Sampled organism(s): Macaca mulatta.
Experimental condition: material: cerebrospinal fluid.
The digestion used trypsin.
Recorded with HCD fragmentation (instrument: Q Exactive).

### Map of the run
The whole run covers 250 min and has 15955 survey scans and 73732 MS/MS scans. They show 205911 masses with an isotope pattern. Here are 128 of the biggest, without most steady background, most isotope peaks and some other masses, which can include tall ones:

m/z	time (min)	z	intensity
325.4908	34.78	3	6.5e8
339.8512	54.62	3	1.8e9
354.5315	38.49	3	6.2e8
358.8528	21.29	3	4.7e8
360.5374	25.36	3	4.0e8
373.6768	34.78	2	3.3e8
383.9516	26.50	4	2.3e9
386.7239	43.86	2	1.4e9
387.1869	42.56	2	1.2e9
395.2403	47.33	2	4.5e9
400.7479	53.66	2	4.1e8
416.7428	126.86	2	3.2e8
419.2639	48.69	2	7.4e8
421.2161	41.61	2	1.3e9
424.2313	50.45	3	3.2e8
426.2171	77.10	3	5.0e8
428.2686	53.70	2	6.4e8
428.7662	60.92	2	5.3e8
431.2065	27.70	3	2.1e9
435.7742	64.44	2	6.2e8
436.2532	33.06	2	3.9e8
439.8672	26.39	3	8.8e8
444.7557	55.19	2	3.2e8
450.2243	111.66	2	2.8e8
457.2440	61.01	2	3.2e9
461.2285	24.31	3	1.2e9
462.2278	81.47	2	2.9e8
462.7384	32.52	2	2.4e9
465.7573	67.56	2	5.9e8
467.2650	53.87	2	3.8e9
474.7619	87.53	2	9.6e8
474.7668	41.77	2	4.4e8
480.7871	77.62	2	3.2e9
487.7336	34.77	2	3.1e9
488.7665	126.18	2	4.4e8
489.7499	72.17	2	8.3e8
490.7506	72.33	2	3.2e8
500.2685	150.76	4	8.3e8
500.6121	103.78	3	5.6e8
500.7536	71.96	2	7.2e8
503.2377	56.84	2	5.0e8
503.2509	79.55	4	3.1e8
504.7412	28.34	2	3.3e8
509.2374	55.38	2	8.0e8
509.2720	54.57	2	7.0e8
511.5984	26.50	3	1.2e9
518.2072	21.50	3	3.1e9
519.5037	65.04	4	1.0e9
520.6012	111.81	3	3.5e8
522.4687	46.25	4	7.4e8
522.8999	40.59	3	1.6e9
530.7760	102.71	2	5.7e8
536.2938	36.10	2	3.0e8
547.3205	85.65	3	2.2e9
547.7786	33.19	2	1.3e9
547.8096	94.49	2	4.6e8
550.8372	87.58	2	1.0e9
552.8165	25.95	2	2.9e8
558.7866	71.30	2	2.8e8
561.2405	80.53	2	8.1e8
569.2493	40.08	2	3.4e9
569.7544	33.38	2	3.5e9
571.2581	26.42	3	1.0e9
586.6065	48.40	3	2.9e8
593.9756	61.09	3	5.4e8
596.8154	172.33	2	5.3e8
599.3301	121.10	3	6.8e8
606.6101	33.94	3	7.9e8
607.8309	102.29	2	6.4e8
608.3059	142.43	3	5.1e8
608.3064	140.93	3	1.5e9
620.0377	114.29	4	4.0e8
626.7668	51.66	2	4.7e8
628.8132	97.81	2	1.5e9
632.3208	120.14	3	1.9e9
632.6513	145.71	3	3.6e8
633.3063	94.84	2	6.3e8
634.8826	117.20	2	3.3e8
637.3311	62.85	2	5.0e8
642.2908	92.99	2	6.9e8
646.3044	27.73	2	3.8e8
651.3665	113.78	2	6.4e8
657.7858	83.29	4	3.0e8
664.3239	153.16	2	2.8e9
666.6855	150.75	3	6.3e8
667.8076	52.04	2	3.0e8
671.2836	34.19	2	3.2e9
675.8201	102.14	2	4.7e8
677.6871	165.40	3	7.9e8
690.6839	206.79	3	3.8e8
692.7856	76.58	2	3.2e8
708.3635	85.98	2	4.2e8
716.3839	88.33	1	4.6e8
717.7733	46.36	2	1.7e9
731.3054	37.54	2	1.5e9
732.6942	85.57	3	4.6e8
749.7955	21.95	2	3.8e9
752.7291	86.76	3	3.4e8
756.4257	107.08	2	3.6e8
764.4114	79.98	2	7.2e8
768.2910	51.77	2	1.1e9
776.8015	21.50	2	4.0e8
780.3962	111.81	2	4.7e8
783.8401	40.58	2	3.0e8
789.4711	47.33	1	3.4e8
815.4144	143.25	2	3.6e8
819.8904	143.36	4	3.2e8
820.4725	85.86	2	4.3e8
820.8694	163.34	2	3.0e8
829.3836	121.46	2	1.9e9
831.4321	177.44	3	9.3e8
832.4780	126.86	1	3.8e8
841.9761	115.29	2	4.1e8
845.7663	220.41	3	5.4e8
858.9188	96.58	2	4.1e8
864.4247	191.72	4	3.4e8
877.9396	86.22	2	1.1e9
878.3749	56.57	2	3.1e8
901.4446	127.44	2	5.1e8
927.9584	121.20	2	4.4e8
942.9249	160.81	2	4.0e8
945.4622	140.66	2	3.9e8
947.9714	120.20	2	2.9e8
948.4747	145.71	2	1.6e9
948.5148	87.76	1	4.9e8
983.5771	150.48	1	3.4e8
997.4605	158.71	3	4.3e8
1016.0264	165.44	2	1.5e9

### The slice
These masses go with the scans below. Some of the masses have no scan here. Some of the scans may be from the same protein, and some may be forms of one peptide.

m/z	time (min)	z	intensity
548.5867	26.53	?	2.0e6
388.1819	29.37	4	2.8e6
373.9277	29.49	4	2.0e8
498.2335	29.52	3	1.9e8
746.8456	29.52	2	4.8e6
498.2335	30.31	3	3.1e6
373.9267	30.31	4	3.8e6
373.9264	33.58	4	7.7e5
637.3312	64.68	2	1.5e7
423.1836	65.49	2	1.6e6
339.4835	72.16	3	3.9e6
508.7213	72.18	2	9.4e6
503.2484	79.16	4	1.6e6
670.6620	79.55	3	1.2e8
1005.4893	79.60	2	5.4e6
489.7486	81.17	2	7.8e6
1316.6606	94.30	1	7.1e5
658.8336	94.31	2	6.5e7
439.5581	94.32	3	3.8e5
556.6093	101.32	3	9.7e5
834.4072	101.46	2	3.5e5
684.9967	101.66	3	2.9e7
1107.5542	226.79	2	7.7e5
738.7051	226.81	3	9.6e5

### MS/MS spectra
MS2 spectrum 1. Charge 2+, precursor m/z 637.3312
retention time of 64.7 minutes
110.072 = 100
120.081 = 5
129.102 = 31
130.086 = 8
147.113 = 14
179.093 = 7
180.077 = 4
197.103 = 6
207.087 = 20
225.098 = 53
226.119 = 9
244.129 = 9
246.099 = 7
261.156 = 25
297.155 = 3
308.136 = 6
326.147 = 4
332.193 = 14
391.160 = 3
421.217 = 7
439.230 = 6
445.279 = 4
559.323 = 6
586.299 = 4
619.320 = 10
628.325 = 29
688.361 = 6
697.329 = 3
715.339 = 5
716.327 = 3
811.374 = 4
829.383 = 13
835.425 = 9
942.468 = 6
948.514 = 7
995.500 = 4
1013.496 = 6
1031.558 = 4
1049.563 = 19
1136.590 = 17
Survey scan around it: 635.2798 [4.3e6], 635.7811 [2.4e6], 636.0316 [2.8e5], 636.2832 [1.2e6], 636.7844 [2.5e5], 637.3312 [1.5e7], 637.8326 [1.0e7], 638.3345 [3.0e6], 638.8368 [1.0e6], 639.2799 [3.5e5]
Potential peptides:
  HSTIFENLANK [99%]
From: Serotransferrin (TF, F7DHR8)
Peak identities: {"imm H": 110.07, "b2": 225.10, "y1-H2O": 129.10, "prec-H2O^2": 628.33, "y2": 261.16, "b2-H2O": 207.09, "y9": 1049.56, "y10": 1136.59, "y3": 332.19, "y1": 147.11, "b7": 829.38, "y7": 835.43, "y2-NH3": 244.13, "y1-NH3": 130.09, "b4-H2O": 421.22, "y8": 948.51, "a2": 197.10, "y5": 559.32, "b9": 1013.50, "b8": 942.47, "b3-H2O": 308.14, "b4": 439.23, "y6": 688.36, "b6": 715.34, "imm F": 120.08, "b3": 326.15, "y4": 445.28, "b7-H2O": 811.37, "y9-H2O": 1031.56, "b9-H2O": 995.50, "b5": 586.30, "int FEN": 391.16, "b6-H2O": 697.33}

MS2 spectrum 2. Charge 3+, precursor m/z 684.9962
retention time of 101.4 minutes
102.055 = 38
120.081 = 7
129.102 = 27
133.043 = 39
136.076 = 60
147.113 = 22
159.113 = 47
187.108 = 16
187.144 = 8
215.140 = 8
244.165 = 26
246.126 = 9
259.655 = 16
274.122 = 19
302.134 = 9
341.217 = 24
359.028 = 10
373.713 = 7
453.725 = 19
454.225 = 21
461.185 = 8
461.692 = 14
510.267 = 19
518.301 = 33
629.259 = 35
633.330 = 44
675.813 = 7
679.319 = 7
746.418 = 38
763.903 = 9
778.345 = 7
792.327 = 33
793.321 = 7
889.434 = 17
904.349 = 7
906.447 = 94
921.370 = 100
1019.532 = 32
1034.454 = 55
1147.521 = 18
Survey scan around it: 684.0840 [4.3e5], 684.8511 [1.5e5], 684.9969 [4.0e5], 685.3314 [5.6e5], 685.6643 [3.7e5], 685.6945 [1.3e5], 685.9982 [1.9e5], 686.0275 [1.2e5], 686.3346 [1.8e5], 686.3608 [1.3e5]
Potential peptides:
  [+43.0058]-ADRDQYELLC[+57.0215]LDNTRK [65%]
From: Serotransferrin (TF, F7DHR8), if the peptide is right
Peak identities: {"b7": 921.37, "y7": 906.45, "imm Y": 136.08, "b8": 1034.45, "y5": 633.33, "imm C(cam)": 133.04, "y6": 746.42, "imm E": 102.06, "b5": 629.26, "b6": 792.33, "y4": 518.30, "y8": 1019.53, "y1-H2O": 129.10, "y1": 147.11, "y7^2 M+1": 454.23, "int LC[+57.0215]": 274.12, "y8^2": 510.27, "y7^2": 453.73, "b9": 1147.52, "y4^2": 259.66, "int LC[+57.0215]-CO": 246.13, "b7^2": 461.19, "y6^2": 373.71, "prec-NH3^3": 679.32, "b7-NH3": 904.35}

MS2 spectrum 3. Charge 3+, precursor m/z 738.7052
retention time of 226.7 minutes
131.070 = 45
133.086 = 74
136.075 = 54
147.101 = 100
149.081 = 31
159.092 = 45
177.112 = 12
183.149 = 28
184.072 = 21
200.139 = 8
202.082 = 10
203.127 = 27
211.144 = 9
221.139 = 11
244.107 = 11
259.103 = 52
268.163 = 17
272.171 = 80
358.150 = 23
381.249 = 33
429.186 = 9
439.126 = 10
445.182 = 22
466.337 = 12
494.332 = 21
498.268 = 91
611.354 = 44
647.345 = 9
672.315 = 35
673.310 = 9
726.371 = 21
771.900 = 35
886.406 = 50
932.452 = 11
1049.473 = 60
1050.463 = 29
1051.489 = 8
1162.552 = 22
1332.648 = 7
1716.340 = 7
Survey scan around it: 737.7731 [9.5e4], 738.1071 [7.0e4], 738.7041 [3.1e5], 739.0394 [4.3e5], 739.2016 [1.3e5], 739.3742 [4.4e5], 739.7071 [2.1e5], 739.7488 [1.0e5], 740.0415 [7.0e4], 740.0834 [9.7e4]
Potential peptides:
  [+43.0058]-SAGWNIPIGLLYC[+57.0215]DLPEPR [90%]
From: Serotransferrin (TF, F7DHR8)
Peak identities: {"y4": 498.27, "y2": 272.17, "y8": 1049.47, "imm Y": 136.08, "b3": 259.10, "y7": 886.41, "imm W": 159.09, "y5": 611.35, "b6": 672.32, "y13^2": 771.90, "int IPIG": 381.25, "int IP-CO": 183.15, "int GWN": 358.15, "y9": 1162.55, "b4": 445.18, "b2-H2O": 184.07, "y6": 726.37, "int PIGLL": 494.33, "int PIG": 268.16, "int GW": 244.11, "int YC[+57.0215]D": 439.13, "b2": 202.08, "int AGWN": 429.19, "int IP": 211.14, "y11": 1332.65}

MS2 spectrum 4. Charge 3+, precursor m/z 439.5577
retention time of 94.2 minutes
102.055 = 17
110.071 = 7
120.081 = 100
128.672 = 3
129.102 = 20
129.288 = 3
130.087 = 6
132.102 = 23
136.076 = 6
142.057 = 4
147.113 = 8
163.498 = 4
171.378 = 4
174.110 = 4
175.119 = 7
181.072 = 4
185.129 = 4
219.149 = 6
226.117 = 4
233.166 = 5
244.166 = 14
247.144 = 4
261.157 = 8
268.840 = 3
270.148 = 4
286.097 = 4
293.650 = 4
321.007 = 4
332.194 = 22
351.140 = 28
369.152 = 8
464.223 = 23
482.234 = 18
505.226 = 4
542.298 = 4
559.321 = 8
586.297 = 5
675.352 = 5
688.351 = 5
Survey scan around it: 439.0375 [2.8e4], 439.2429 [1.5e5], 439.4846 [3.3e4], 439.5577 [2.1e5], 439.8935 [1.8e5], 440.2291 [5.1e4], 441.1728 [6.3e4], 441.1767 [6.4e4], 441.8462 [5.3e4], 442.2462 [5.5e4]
Relative to scan 1, the neutral mass is about 43.00 Da heavier. The peaks in common include that scan's y1, y2, y3 and y5. Shifted by that mass: scan 1's b3 to 369.15, b4 to 482.23.
Potential peptides:
  [+43.0058]-HSTIFENLANK [90%]
From: Serotransferrin (TF, F7DHR8)
Peak identities: {"imm F": 120.08, "b3-H2O": 351.14, "b4-H2O": 464.22, "y3": 332.19, "y1-H2O": 129.10, "b4": 482.23, "imm E": 102.06, "y2": 261.16, "y1": 147.11, "y5": 559.32, "b3": 369.15, "imm H": 110.07, "y1-NH3": 130.09, "y5-NH3": 542.30, "b1": 181.07, "int LA": 185.13}

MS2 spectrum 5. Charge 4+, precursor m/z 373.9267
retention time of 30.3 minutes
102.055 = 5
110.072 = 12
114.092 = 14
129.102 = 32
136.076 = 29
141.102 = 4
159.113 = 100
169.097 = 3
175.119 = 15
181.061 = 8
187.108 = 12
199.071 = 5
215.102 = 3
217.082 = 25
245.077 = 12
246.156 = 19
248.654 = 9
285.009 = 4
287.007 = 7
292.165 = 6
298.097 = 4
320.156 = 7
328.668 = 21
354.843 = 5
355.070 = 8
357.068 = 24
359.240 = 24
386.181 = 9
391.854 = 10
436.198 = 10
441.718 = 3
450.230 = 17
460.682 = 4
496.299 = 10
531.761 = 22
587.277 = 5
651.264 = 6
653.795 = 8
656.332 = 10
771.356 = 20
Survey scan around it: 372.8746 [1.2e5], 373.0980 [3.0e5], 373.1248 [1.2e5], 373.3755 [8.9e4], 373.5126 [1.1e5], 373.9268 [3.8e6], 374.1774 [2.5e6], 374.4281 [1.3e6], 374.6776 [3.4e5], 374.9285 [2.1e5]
Potential peptides:
  SVDEYKDC[+57.0215]HLAR [99%]
From: Serotransferrin (TF, F7DHR8)
Peak identities: {"a2": 159.11, "imm Y": 136.08, "int DE-CO": 217.08, "y3": 359.24, "y8^2": 531.76, "y5^2": 328.67, "y6": 771.36, "y2": 246.16, "y7^2": 450.23, "y1": 175.12, "b2": 187.11, "imm H": 110.07, "int DE": 245.08, "y5": 656.33, "y4": 496.30, "y10^3": 436.20, "y4^2": 248.65, "y6^2": 386.18, "y10^2": 653.80, "y5-NH3^2": 320.16, "int YK": 292.17, "imm E": 102.06, "y9-H2O^2": 587.28, "y8^3": 354.84, "int C[+57.0215]H": 298.10, "y7-NH3^2": 441.72, "b2-H2O": 169.10, "int VD": 215.10}

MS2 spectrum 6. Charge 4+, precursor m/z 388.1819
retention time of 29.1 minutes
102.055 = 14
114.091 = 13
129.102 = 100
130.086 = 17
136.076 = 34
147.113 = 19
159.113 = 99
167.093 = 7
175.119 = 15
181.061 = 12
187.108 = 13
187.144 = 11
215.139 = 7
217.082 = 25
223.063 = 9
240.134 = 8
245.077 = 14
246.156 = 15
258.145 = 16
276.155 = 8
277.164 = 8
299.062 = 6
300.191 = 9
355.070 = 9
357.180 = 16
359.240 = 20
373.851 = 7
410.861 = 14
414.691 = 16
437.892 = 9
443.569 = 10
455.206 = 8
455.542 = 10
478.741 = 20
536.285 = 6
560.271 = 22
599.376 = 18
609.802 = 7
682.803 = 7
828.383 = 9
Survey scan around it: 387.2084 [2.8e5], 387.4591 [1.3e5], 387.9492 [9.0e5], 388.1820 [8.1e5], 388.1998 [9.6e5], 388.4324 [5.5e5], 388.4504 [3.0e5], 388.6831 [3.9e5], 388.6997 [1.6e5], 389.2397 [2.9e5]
Against scan 5, this peptide measures about 57.02 Da heavier. Recurring here: that scan's b2, y1, y2 and y3. Shifted by that mass, divided by the ion's charge: that scan's y4^2 to 277.16, y5^2 to 357.18, y6 to 828.38, y6^2 to 414.69, y7^2 to 478.74.
Potential peptides:
  SVDEYKDC[+57.0215]H[+57.0215]LAR [90%]
From: Serotransferrin (TF, F7DHR8)
Peak identities: {"a2": 159.11, "imm Y": 136.08, "int DE-CO": 217.08, "y8^2": 560.27, "y7^2": 478.74, "y3": 359.24, "y6^2": 414.69, "y5^2": 357.18, "y1": 175.12, "y2": 246.16, "imm E": 102.06, "int DE": 245.08, "b2": 187.11, "y10^3 M+1": 455.54, "y6": 828.38, "y4^2": 277.16, "y10^3": 455.21, "y8^3": 373.85}

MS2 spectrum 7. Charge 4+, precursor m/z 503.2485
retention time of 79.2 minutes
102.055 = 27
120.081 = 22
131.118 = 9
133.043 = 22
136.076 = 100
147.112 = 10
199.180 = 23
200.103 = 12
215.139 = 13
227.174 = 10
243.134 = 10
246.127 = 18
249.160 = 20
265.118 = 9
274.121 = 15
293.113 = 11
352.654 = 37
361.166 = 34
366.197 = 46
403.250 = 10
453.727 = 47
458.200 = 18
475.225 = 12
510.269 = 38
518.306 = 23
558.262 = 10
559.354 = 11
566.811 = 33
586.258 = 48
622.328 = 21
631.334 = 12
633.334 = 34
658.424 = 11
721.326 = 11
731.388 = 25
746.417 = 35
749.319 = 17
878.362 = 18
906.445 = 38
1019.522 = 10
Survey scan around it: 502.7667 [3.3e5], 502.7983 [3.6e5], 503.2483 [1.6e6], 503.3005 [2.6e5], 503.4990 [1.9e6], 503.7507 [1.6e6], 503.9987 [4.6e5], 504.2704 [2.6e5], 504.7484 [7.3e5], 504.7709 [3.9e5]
Potential peptides:
  ADRDQYELLC[+57.0215]LDNTRK [99%]
From: Serotransferrin (TF, F7DHR8)
Peak identities: {"imm Y": 136.08, "b5": 586.26, "y7^2": 453.73, "y7": 906.45, "y8^2": 510.27, "y6": 746.42, "y5": 633.33, "y9^2": 566.81, "imm E": 102.06, "int LL-CO": 199.18, "y4": 518.31, "imm C(cam)": 133.04, "y10-H2O^2": 622.33, "int LC[+57.0215]-CO": 246.13, "b7": 878.36, "b4": 458.20, "b6": 749.32, "int LC[+57.0215]": 274.12, "int EL-CO": 215.14, "y10^2": 631.33, "int YE": 293.11, "a6": 721.33, "int EL": 243.13, "y1": 147.11, "int LL": 227.17, "a5": 558.26, "y8": 1019.52, "int YE-CO": 265.12}

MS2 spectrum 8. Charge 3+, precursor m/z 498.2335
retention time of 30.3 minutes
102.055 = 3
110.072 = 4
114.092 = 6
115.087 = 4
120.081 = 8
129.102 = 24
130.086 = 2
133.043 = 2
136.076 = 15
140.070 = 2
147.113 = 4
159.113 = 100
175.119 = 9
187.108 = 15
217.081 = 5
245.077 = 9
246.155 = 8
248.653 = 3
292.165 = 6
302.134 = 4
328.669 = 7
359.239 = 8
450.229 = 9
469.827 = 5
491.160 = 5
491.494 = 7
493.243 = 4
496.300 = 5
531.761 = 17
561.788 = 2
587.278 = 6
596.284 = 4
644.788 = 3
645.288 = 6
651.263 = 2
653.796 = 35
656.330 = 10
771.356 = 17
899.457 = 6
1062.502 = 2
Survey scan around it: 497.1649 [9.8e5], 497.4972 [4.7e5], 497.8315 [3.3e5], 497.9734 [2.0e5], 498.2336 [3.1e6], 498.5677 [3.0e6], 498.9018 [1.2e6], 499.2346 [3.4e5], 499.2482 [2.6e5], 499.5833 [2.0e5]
The same neutral mass as scan 5, at another charge and at about the same time. Shared peaks include that scan's y4, y4^2, y5, y5^2, y6, y7^2, y8^2 and y10^2.
Potential peptides:
  SVDEYKDC[+57.0215]HLAR [99%]
From: Serotransferrin (TF, F7DHR8)
Peak identities: {"a2": 159.11, "y10^2": 653.80, "y6": 771.36, "y8^2": 531.76, "b2": 187.11, "imm Y": 136.08, "y5": 656.33, "int DE": 245.08, "y7^2": 450.23, "y1": 175.12, "y3": 359.24, "y2": 246.16, "y5^2": 328.67, "y7": 899.46, "y10-NH3^2": 645.29, "y9-H2O^2": 587.28, "int YK": 292.17, "y4": 496.30, "int DE-CO": 217.08, "y9^2": 596.28, "imm H": 110.07, "b3": 302.13, "y10-H2O^2": 644.79, "y4^2": 248.65, "imm E": 102.06, "imm C(cam)": 133.04}

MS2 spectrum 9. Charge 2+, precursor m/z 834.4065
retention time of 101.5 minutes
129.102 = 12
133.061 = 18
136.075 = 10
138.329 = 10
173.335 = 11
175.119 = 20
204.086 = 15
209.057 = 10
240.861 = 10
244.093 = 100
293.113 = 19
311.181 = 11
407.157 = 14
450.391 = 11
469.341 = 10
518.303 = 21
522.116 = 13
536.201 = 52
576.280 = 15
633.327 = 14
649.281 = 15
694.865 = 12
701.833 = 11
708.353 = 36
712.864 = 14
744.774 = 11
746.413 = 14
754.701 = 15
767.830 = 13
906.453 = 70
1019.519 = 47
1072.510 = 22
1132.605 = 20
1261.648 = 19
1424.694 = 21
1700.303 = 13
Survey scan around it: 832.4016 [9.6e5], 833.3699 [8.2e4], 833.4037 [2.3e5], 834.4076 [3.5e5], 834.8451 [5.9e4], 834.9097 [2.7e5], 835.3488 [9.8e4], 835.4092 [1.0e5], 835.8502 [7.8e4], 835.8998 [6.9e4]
Relative to scan 7, this peptide measures about 342.17 Da lighter. Recurring here: that scan's y4, y5, y6, y7 and y8. Moved by the same mass: scan 7's b5 to 244.09 (b2 here), b6 to 407.16 (b3 here), b7 to 536.20 (b4 here).
Potential peptides:
  DQYELLC[+57.0215]LDNTRK [99%]
From: Serotransferrin (TF, F7DHR8)
Peak identities: {"b2": 244.09, "y7": 906.45, "b4": 536.20, "y8": 1019.52, "y11": 1424.69, "y4": 518.30, "y9": 1132.61, "y10": 1261.65, "int YE": 293.11, "b5": 649.28, "b3": 407.16, "y6": 746.41, "y5": 633.33, "y11^2": 712.86, "y1-H2O": 129.10, "imm Y": 136.08}

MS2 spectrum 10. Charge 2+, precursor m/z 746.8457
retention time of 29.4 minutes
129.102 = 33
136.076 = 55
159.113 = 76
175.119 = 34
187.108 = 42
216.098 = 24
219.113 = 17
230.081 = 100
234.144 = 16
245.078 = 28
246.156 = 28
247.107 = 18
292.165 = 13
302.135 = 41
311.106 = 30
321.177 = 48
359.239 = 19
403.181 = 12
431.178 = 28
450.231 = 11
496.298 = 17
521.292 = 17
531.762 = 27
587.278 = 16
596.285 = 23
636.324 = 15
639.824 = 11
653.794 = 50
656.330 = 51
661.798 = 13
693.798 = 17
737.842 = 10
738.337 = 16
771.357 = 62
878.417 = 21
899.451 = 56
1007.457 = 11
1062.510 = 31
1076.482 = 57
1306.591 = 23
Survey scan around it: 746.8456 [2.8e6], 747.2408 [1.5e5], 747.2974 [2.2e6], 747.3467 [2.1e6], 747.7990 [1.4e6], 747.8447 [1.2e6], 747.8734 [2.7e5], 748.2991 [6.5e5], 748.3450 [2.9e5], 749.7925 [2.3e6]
Same neutral mass as scan 5, at another charge. Shared peaks include that scan's y2, y3, y4, y5, y6, y7^2, y8^2 and y10^2.
Potential peptides:
  SVDEYKDC[+57.0215]HLAR [99%]
From: Serotransferrin (TF, F7DHR8)
Peak identities: {"a2": 159.11, "y6": 771.36, "y7": 899.45, "imm Y": 136.08, "y5": 656.33, "y10^2": 653.79, "b2": 187.11, "b3": 302.14, "y1": 175.12, "y8": 1062.51, "b4": 431.18, "int DE": 245.08, "y2": 246.16, "y8^2": 531.76, "y9^2": 596.29, "y10": 1306.59, "y3": 359.24, "y4": 496.30, "y9-H2O^2": 587.28, "prec-NH3^2": 738.34, "int YK": 292.17, "a4": 403.18, "y7^2": 450.23, "prec-H2O^2": 737.84}

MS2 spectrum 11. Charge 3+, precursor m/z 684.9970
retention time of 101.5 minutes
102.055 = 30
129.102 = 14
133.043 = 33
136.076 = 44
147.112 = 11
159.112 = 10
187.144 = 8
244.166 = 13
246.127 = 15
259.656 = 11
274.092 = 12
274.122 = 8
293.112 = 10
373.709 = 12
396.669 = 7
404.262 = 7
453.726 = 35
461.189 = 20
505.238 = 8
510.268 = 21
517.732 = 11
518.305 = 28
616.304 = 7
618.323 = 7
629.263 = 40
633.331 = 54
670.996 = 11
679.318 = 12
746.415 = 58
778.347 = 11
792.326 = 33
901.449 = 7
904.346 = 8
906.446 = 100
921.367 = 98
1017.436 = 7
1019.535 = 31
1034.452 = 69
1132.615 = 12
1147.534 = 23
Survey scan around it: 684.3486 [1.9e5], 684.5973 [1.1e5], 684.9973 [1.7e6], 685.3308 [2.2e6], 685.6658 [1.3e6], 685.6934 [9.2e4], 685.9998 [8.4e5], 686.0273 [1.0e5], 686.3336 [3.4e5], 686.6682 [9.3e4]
Against scan 7, this peptide measures about 43.00 Da heavier. Shared peaks include scan 7's y1, y4, y5, y6, y7, y7^2, y8 and y8^2. Moved by the same mass: scan 7's b5 to 629.26, b6 to 792.33, b7 to 921.37.
Potential peptides:
  [+43.0058]-ADRDQYELLC[+57.0215]LDNTRK [80%]
From: Serotransferrin (TF, F7DHR8), if the peptide is right
Peak identities: {"y7": 906.45, "b7": 921.37, "b8": 1034.45, "y6": 746.42, "y5": 633.33, "imm Y": 136.08, "b5": 629.26, "y7^2": 453.73, "b6": 792.33, "imm C(cam)": 133.04, "y8": 1019.54, "imm E": 102.06, "y4": 518.31, "b9": 1147.53, "y8^2": 510.27, "b7^2": 461.19, "int LC[+57.0215]-CO": 246.13, "y1-H2O": 129.10, "y9": 1132.62, "y6^2": 373.71, "prec-NH3^3": 679.32, "y4^2": 259.66, "y1": 147.11, "b8^2": 517.73, "int YE": 293.11, "b7-NH3": 904.35, "int LC[+57.0215]": 274.12, "y5-NH3": 616.30, "b6^2": 396.67, "b8-NH3": 1017.44, "y3": 404.26}

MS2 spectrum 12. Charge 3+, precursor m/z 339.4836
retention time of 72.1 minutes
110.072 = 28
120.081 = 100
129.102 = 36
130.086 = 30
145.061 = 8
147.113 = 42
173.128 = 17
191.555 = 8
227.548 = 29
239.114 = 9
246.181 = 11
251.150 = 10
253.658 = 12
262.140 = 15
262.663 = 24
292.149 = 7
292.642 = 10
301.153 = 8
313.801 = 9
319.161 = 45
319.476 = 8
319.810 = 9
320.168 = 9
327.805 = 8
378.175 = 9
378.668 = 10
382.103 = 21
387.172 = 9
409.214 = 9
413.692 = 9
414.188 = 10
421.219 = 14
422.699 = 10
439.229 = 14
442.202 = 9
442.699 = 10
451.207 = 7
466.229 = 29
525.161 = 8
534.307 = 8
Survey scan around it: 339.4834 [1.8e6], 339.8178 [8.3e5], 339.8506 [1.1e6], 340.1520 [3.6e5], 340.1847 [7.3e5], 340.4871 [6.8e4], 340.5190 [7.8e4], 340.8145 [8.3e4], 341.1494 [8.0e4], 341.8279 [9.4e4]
Potential peptides:
  DGAGDVAFVK with a calcium ion in place of two protons (+37.947 Da); the site is not settled [90%]
From: Serotransferrin (TF, F7DHR8)
Peak identities: {"imm F": 120.08, "y1": 147.11, "y1-H2O": 129.10, "y1-NH3": 130.09, "y2": 246.18, "y7-NH3^2": 378.67, "y8-NH3^2": 414.19, "y9-NH3^2": 442.70, "y8^2": 422.70, "y7-H2O^2": 378.18, "y9-H2O^2": 442.20, "y8-H2O^2": 413.69, "a2": 145.06, "y9^2": 451.21}

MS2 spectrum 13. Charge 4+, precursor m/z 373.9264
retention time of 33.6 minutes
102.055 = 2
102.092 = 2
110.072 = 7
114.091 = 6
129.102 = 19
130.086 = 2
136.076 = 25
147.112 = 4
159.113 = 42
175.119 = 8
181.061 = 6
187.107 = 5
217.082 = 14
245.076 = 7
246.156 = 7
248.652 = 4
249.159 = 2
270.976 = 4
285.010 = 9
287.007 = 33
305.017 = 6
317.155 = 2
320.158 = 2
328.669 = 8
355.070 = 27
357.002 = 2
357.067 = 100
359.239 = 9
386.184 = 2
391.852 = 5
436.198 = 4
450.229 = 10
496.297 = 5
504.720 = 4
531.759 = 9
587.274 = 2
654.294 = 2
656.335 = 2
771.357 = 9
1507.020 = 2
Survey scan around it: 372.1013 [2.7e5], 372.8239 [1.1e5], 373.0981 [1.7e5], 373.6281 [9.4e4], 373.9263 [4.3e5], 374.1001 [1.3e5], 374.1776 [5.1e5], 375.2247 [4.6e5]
Same neutral mass as scan 10, at another charge, but 4 min later. Recurring here: that scan's y1, y2, y3, y4, y5, y6, y7^2 and y8^2.
Potential peptides:
  SVDEYKDC[+57.0215]HLAR [99%]
From: Serotransferrin (TF, F7DHR8)
Peak identities: {"a2": 159.11, "imm Y": 136.08, "y7^2": 450.23, "y8^2": 531.76, "y6": 771.36, "y3": 359.24, "y1": 175.12, "y5^2": 328.67, "imm H": 110.07, "y2": 246.16, "y4": 496.30, "b2": 187.11, "y4^2": 248.65, "y10^3": 436.20, "imm E": 102.06, "y5": 656.34, "y5-NH3^2": 320.16, "y9-H2O^2": 587.27, "y6^2": 386.18}

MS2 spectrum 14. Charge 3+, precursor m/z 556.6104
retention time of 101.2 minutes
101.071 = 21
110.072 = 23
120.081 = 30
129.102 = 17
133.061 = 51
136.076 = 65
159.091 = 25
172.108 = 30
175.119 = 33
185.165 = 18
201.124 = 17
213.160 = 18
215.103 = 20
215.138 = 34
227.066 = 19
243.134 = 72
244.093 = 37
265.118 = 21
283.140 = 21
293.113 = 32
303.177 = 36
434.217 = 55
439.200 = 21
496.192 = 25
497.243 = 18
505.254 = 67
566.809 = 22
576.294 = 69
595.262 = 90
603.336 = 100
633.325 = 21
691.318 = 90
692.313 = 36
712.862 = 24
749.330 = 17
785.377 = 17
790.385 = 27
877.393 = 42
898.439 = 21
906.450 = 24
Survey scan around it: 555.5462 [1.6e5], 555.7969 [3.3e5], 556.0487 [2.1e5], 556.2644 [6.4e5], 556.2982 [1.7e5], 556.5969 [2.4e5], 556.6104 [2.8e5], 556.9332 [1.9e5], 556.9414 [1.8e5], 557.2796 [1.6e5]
The same neutral mass as scan 9, in a different charge state and at about the same time. Recurring here: scan 9's b2, y5, y7 and y11^2.
Potential peptides:
  DQYELLC[+57.0215]LDNTRK [90%]
From: Serotransferrin (TF, F7DHR8)
Peak identities: {"imm Y": 136.08, "b2": 244.09, "y7": 906.45, "y11^2": 712.86, "y9^2": 566.81, "y5": 633.33, "imm Q": 101.07, "b2-NH3": 227.07, "y1-H2O": 129.10}

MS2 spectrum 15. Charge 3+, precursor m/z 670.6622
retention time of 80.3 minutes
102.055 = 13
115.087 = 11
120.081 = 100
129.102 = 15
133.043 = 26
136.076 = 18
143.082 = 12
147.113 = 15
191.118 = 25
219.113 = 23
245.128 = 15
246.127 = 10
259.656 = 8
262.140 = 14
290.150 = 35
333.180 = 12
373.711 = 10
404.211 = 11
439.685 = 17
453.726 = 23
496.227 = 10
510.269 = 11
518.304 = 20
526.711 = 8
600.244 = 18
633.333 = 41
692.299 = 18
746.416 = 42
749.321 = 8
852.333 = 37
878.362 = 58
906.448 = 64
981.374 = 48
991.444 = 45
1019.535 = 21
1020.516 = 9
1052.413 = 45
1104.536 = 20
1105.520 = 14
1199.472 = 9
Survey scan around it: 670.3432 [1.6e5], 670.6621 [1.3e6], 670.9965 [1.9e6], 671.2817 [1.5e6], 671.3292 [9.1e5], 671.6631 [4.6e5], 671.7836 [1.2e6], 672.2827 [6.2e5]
Same neutral mass as scan 7, in a different charge state. The peaks in common include that scan's y1, y4, y5, y6, y7, y7^2, y8 and y8^2.
Potential peptides:
  ADRDQYELLC[+57.0215]LDNTRK [99%]
From: Serotransferrin (TF, F7DHR8)
Peak identities: {"y7": 906.45, "b7": 878.36, "b8": 991.44, "y6": 746.42, "y5": 633.33, "imm C(cam)": 133.04, "y7^2": 453.73, "y8": 1019.54, "b9": 1104.54, "y4": 518.30, "imm Y": 136.08, "b7^2": 439.69, "y1": 147.11, "y1-H2O": 129.10, "imm E": 102.06, "y8^2": 510.27, "b8^2": 496.23, "y6^2": 373.71, "b6": 749.32, "y4^2": 259.66}
Another precursor seems to contribute: AAFAEC[+57.0215]C[+57.0215]QAADK, charge 2, m/z 671.28; its peaks: b2 143.08, y2 262.14, b3 290.15, y3 333.18, y4 404.21, y6 692.30, y7 852.33, y8 981.37, y9 1052.41

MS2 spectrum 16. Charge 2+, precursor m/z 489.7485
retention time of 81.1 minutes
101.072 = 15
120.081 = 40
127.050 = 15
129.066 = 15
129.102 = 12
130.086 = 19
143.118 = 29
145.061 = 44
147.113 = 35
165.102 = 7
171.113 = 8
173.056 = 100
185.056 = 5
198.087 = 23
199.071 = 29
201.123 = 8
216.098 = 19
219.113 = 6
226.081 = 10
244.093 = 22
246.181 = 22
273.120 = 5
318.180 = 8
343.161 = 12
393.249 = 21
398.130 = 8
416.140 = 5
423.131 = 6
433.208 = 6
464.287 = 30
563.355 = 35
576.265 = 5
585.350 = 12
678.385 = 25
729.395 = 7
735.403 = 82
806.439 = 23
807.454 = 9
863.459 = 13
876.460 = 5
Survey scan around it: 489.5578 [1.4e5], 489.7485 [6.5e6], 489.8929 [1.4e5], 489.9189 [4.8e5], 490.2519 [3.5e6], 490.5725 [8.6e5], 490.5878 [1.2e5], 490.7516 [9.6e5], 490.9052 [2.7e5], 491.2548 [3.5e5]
Potential peptides:
  DGAGDVAFVK [99%]
From: Serotransferrin (TF, F7DHR8)
Peak identities: {"b2": 173.06, "y7": 735.40, "a2": 145.06, "imm F": 120.08, "y1": 147.11, "y5": 563.36, "y4": 464.29, "int VA-CO": 143.12, "y6": 678.39, "y8": 806.44, "b3": 244.09, "y2": 246.18, "y3": 393.25, "y1-NH3": 130.09, "a3": 216.10, "int GA-CO": 101.07, "int GA": 129.07, "y9": 863.46, "y1-H2O": 129.10, "int AGDV": 343.16, "b3-H2O": 226.08, "int VA": 171.11, "b5-H2O": 398.13, "int VAF": 318.18, "int DVAF": 433.21, "int AF": 219.11, "b5": 416.14}

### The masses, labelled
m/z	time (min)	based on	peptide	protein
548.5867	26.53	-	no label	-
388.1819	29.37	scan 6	SVDEYKDC[+57.0215]H[+57.0215]LAR	Serotransferrin (F7DHR8)
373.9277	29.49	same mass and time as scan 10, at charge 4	SVDEYKDC[+57.0215]HLAR	Serotransferrin (F7DHR8)
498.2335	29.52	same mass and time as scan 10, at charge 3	SVDEYKDC[+57.0215]HLAR	Serotransferrin (F7DHR8)
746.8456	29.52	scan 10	SVDEYKDC[+57.0215]HLAR	Serotransferrin (F7DHR8)
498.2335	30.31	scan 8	SVDEYKDC[+57.0215]HLAR	Serotransferrin (F7DHR8)
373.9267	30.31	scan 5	SVDEYKDC[+57.0215]HLAR	Serotransferrin (F7DHR8)
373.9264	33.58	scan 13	SVDEYKDC[+57.0215]HLAR	Serotransferrin (F7DHR8)
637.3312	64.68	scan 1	HSTIFENLANK	Serotransferrin (F7DHR8)
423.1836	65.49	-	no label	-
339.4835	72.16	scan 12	DGAGDVAFVK with a calcium ion in place of two protons (+37.947 Da); the site is not settled	Serotransferrin (F7DHR8)
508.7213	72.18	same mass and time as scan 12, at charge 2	DGAGDVAFVK with a calcium ion in place of two protons (+37.947 Da); the site is not settled	Serotransferrin (F7DHR8)
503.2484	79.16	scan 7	ADRDQYELLC[+57.0215]LDNTRK	Serotransferrin (F7DHR8)
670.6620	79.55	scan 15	ADRDQYELLC[+57.0215]LDNTRK	Serotransferrin (F7DHR8)
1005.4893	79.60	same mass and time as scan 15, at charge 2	ADRDQYELLC[+57.0215]LDNTRK	Serotransferrin (F7DHR8)
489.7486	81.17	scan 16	DGAGDVAFVK	Serotransferrin (F7DHR8)
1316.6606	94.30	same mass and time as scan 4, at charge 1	[+43.0058]-HSTIFENLANK	Serotransferrin (F7DHR8)
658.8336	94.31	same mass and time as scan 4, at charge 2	[+43.0058]-HSTIFENLANK	Serotransferrin (F7DHR8)
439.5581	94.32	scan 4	[+43.0058]-HSTIFENLANK	Serotransferrin (F7DHR8)
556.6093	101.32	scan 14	DQYELLC[+57.0215]LDNTRK	Serotransferrin (F7DHR8)
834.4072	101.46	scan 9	DQYELLC[+57.0215]LDNTRK	Serotransferrin (F7DHR8)
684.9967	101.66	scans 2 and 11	[+43.0058]-ADRDQYELLC[+57.0215]LDNTRK (uncertain)	Serotransferrin (F7DHR8), if the peptide is right
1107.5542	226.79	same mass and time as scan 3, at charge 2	[+43.0058]-SAGWNIPIGLLYC[+57.0215]DLPEPR	Serotransferrin (F7DHR8)
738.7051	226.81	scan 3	[+43.0058]-SAGWNIPIGLLYC[+57.0215]DLPEPR	Serotransferrin (F7DHR8)

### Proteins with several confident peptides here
- Scans 1, 3, 4, 5, 6, 7, 8, 9, 10, 12, 13, 14, 15 and 16: 6 peptides of Serotransferrin (TF, F7DHR8). These scans cover residues 144-162 and 216-264 of its 698 residues. Scans 2 and 11 may belong here too.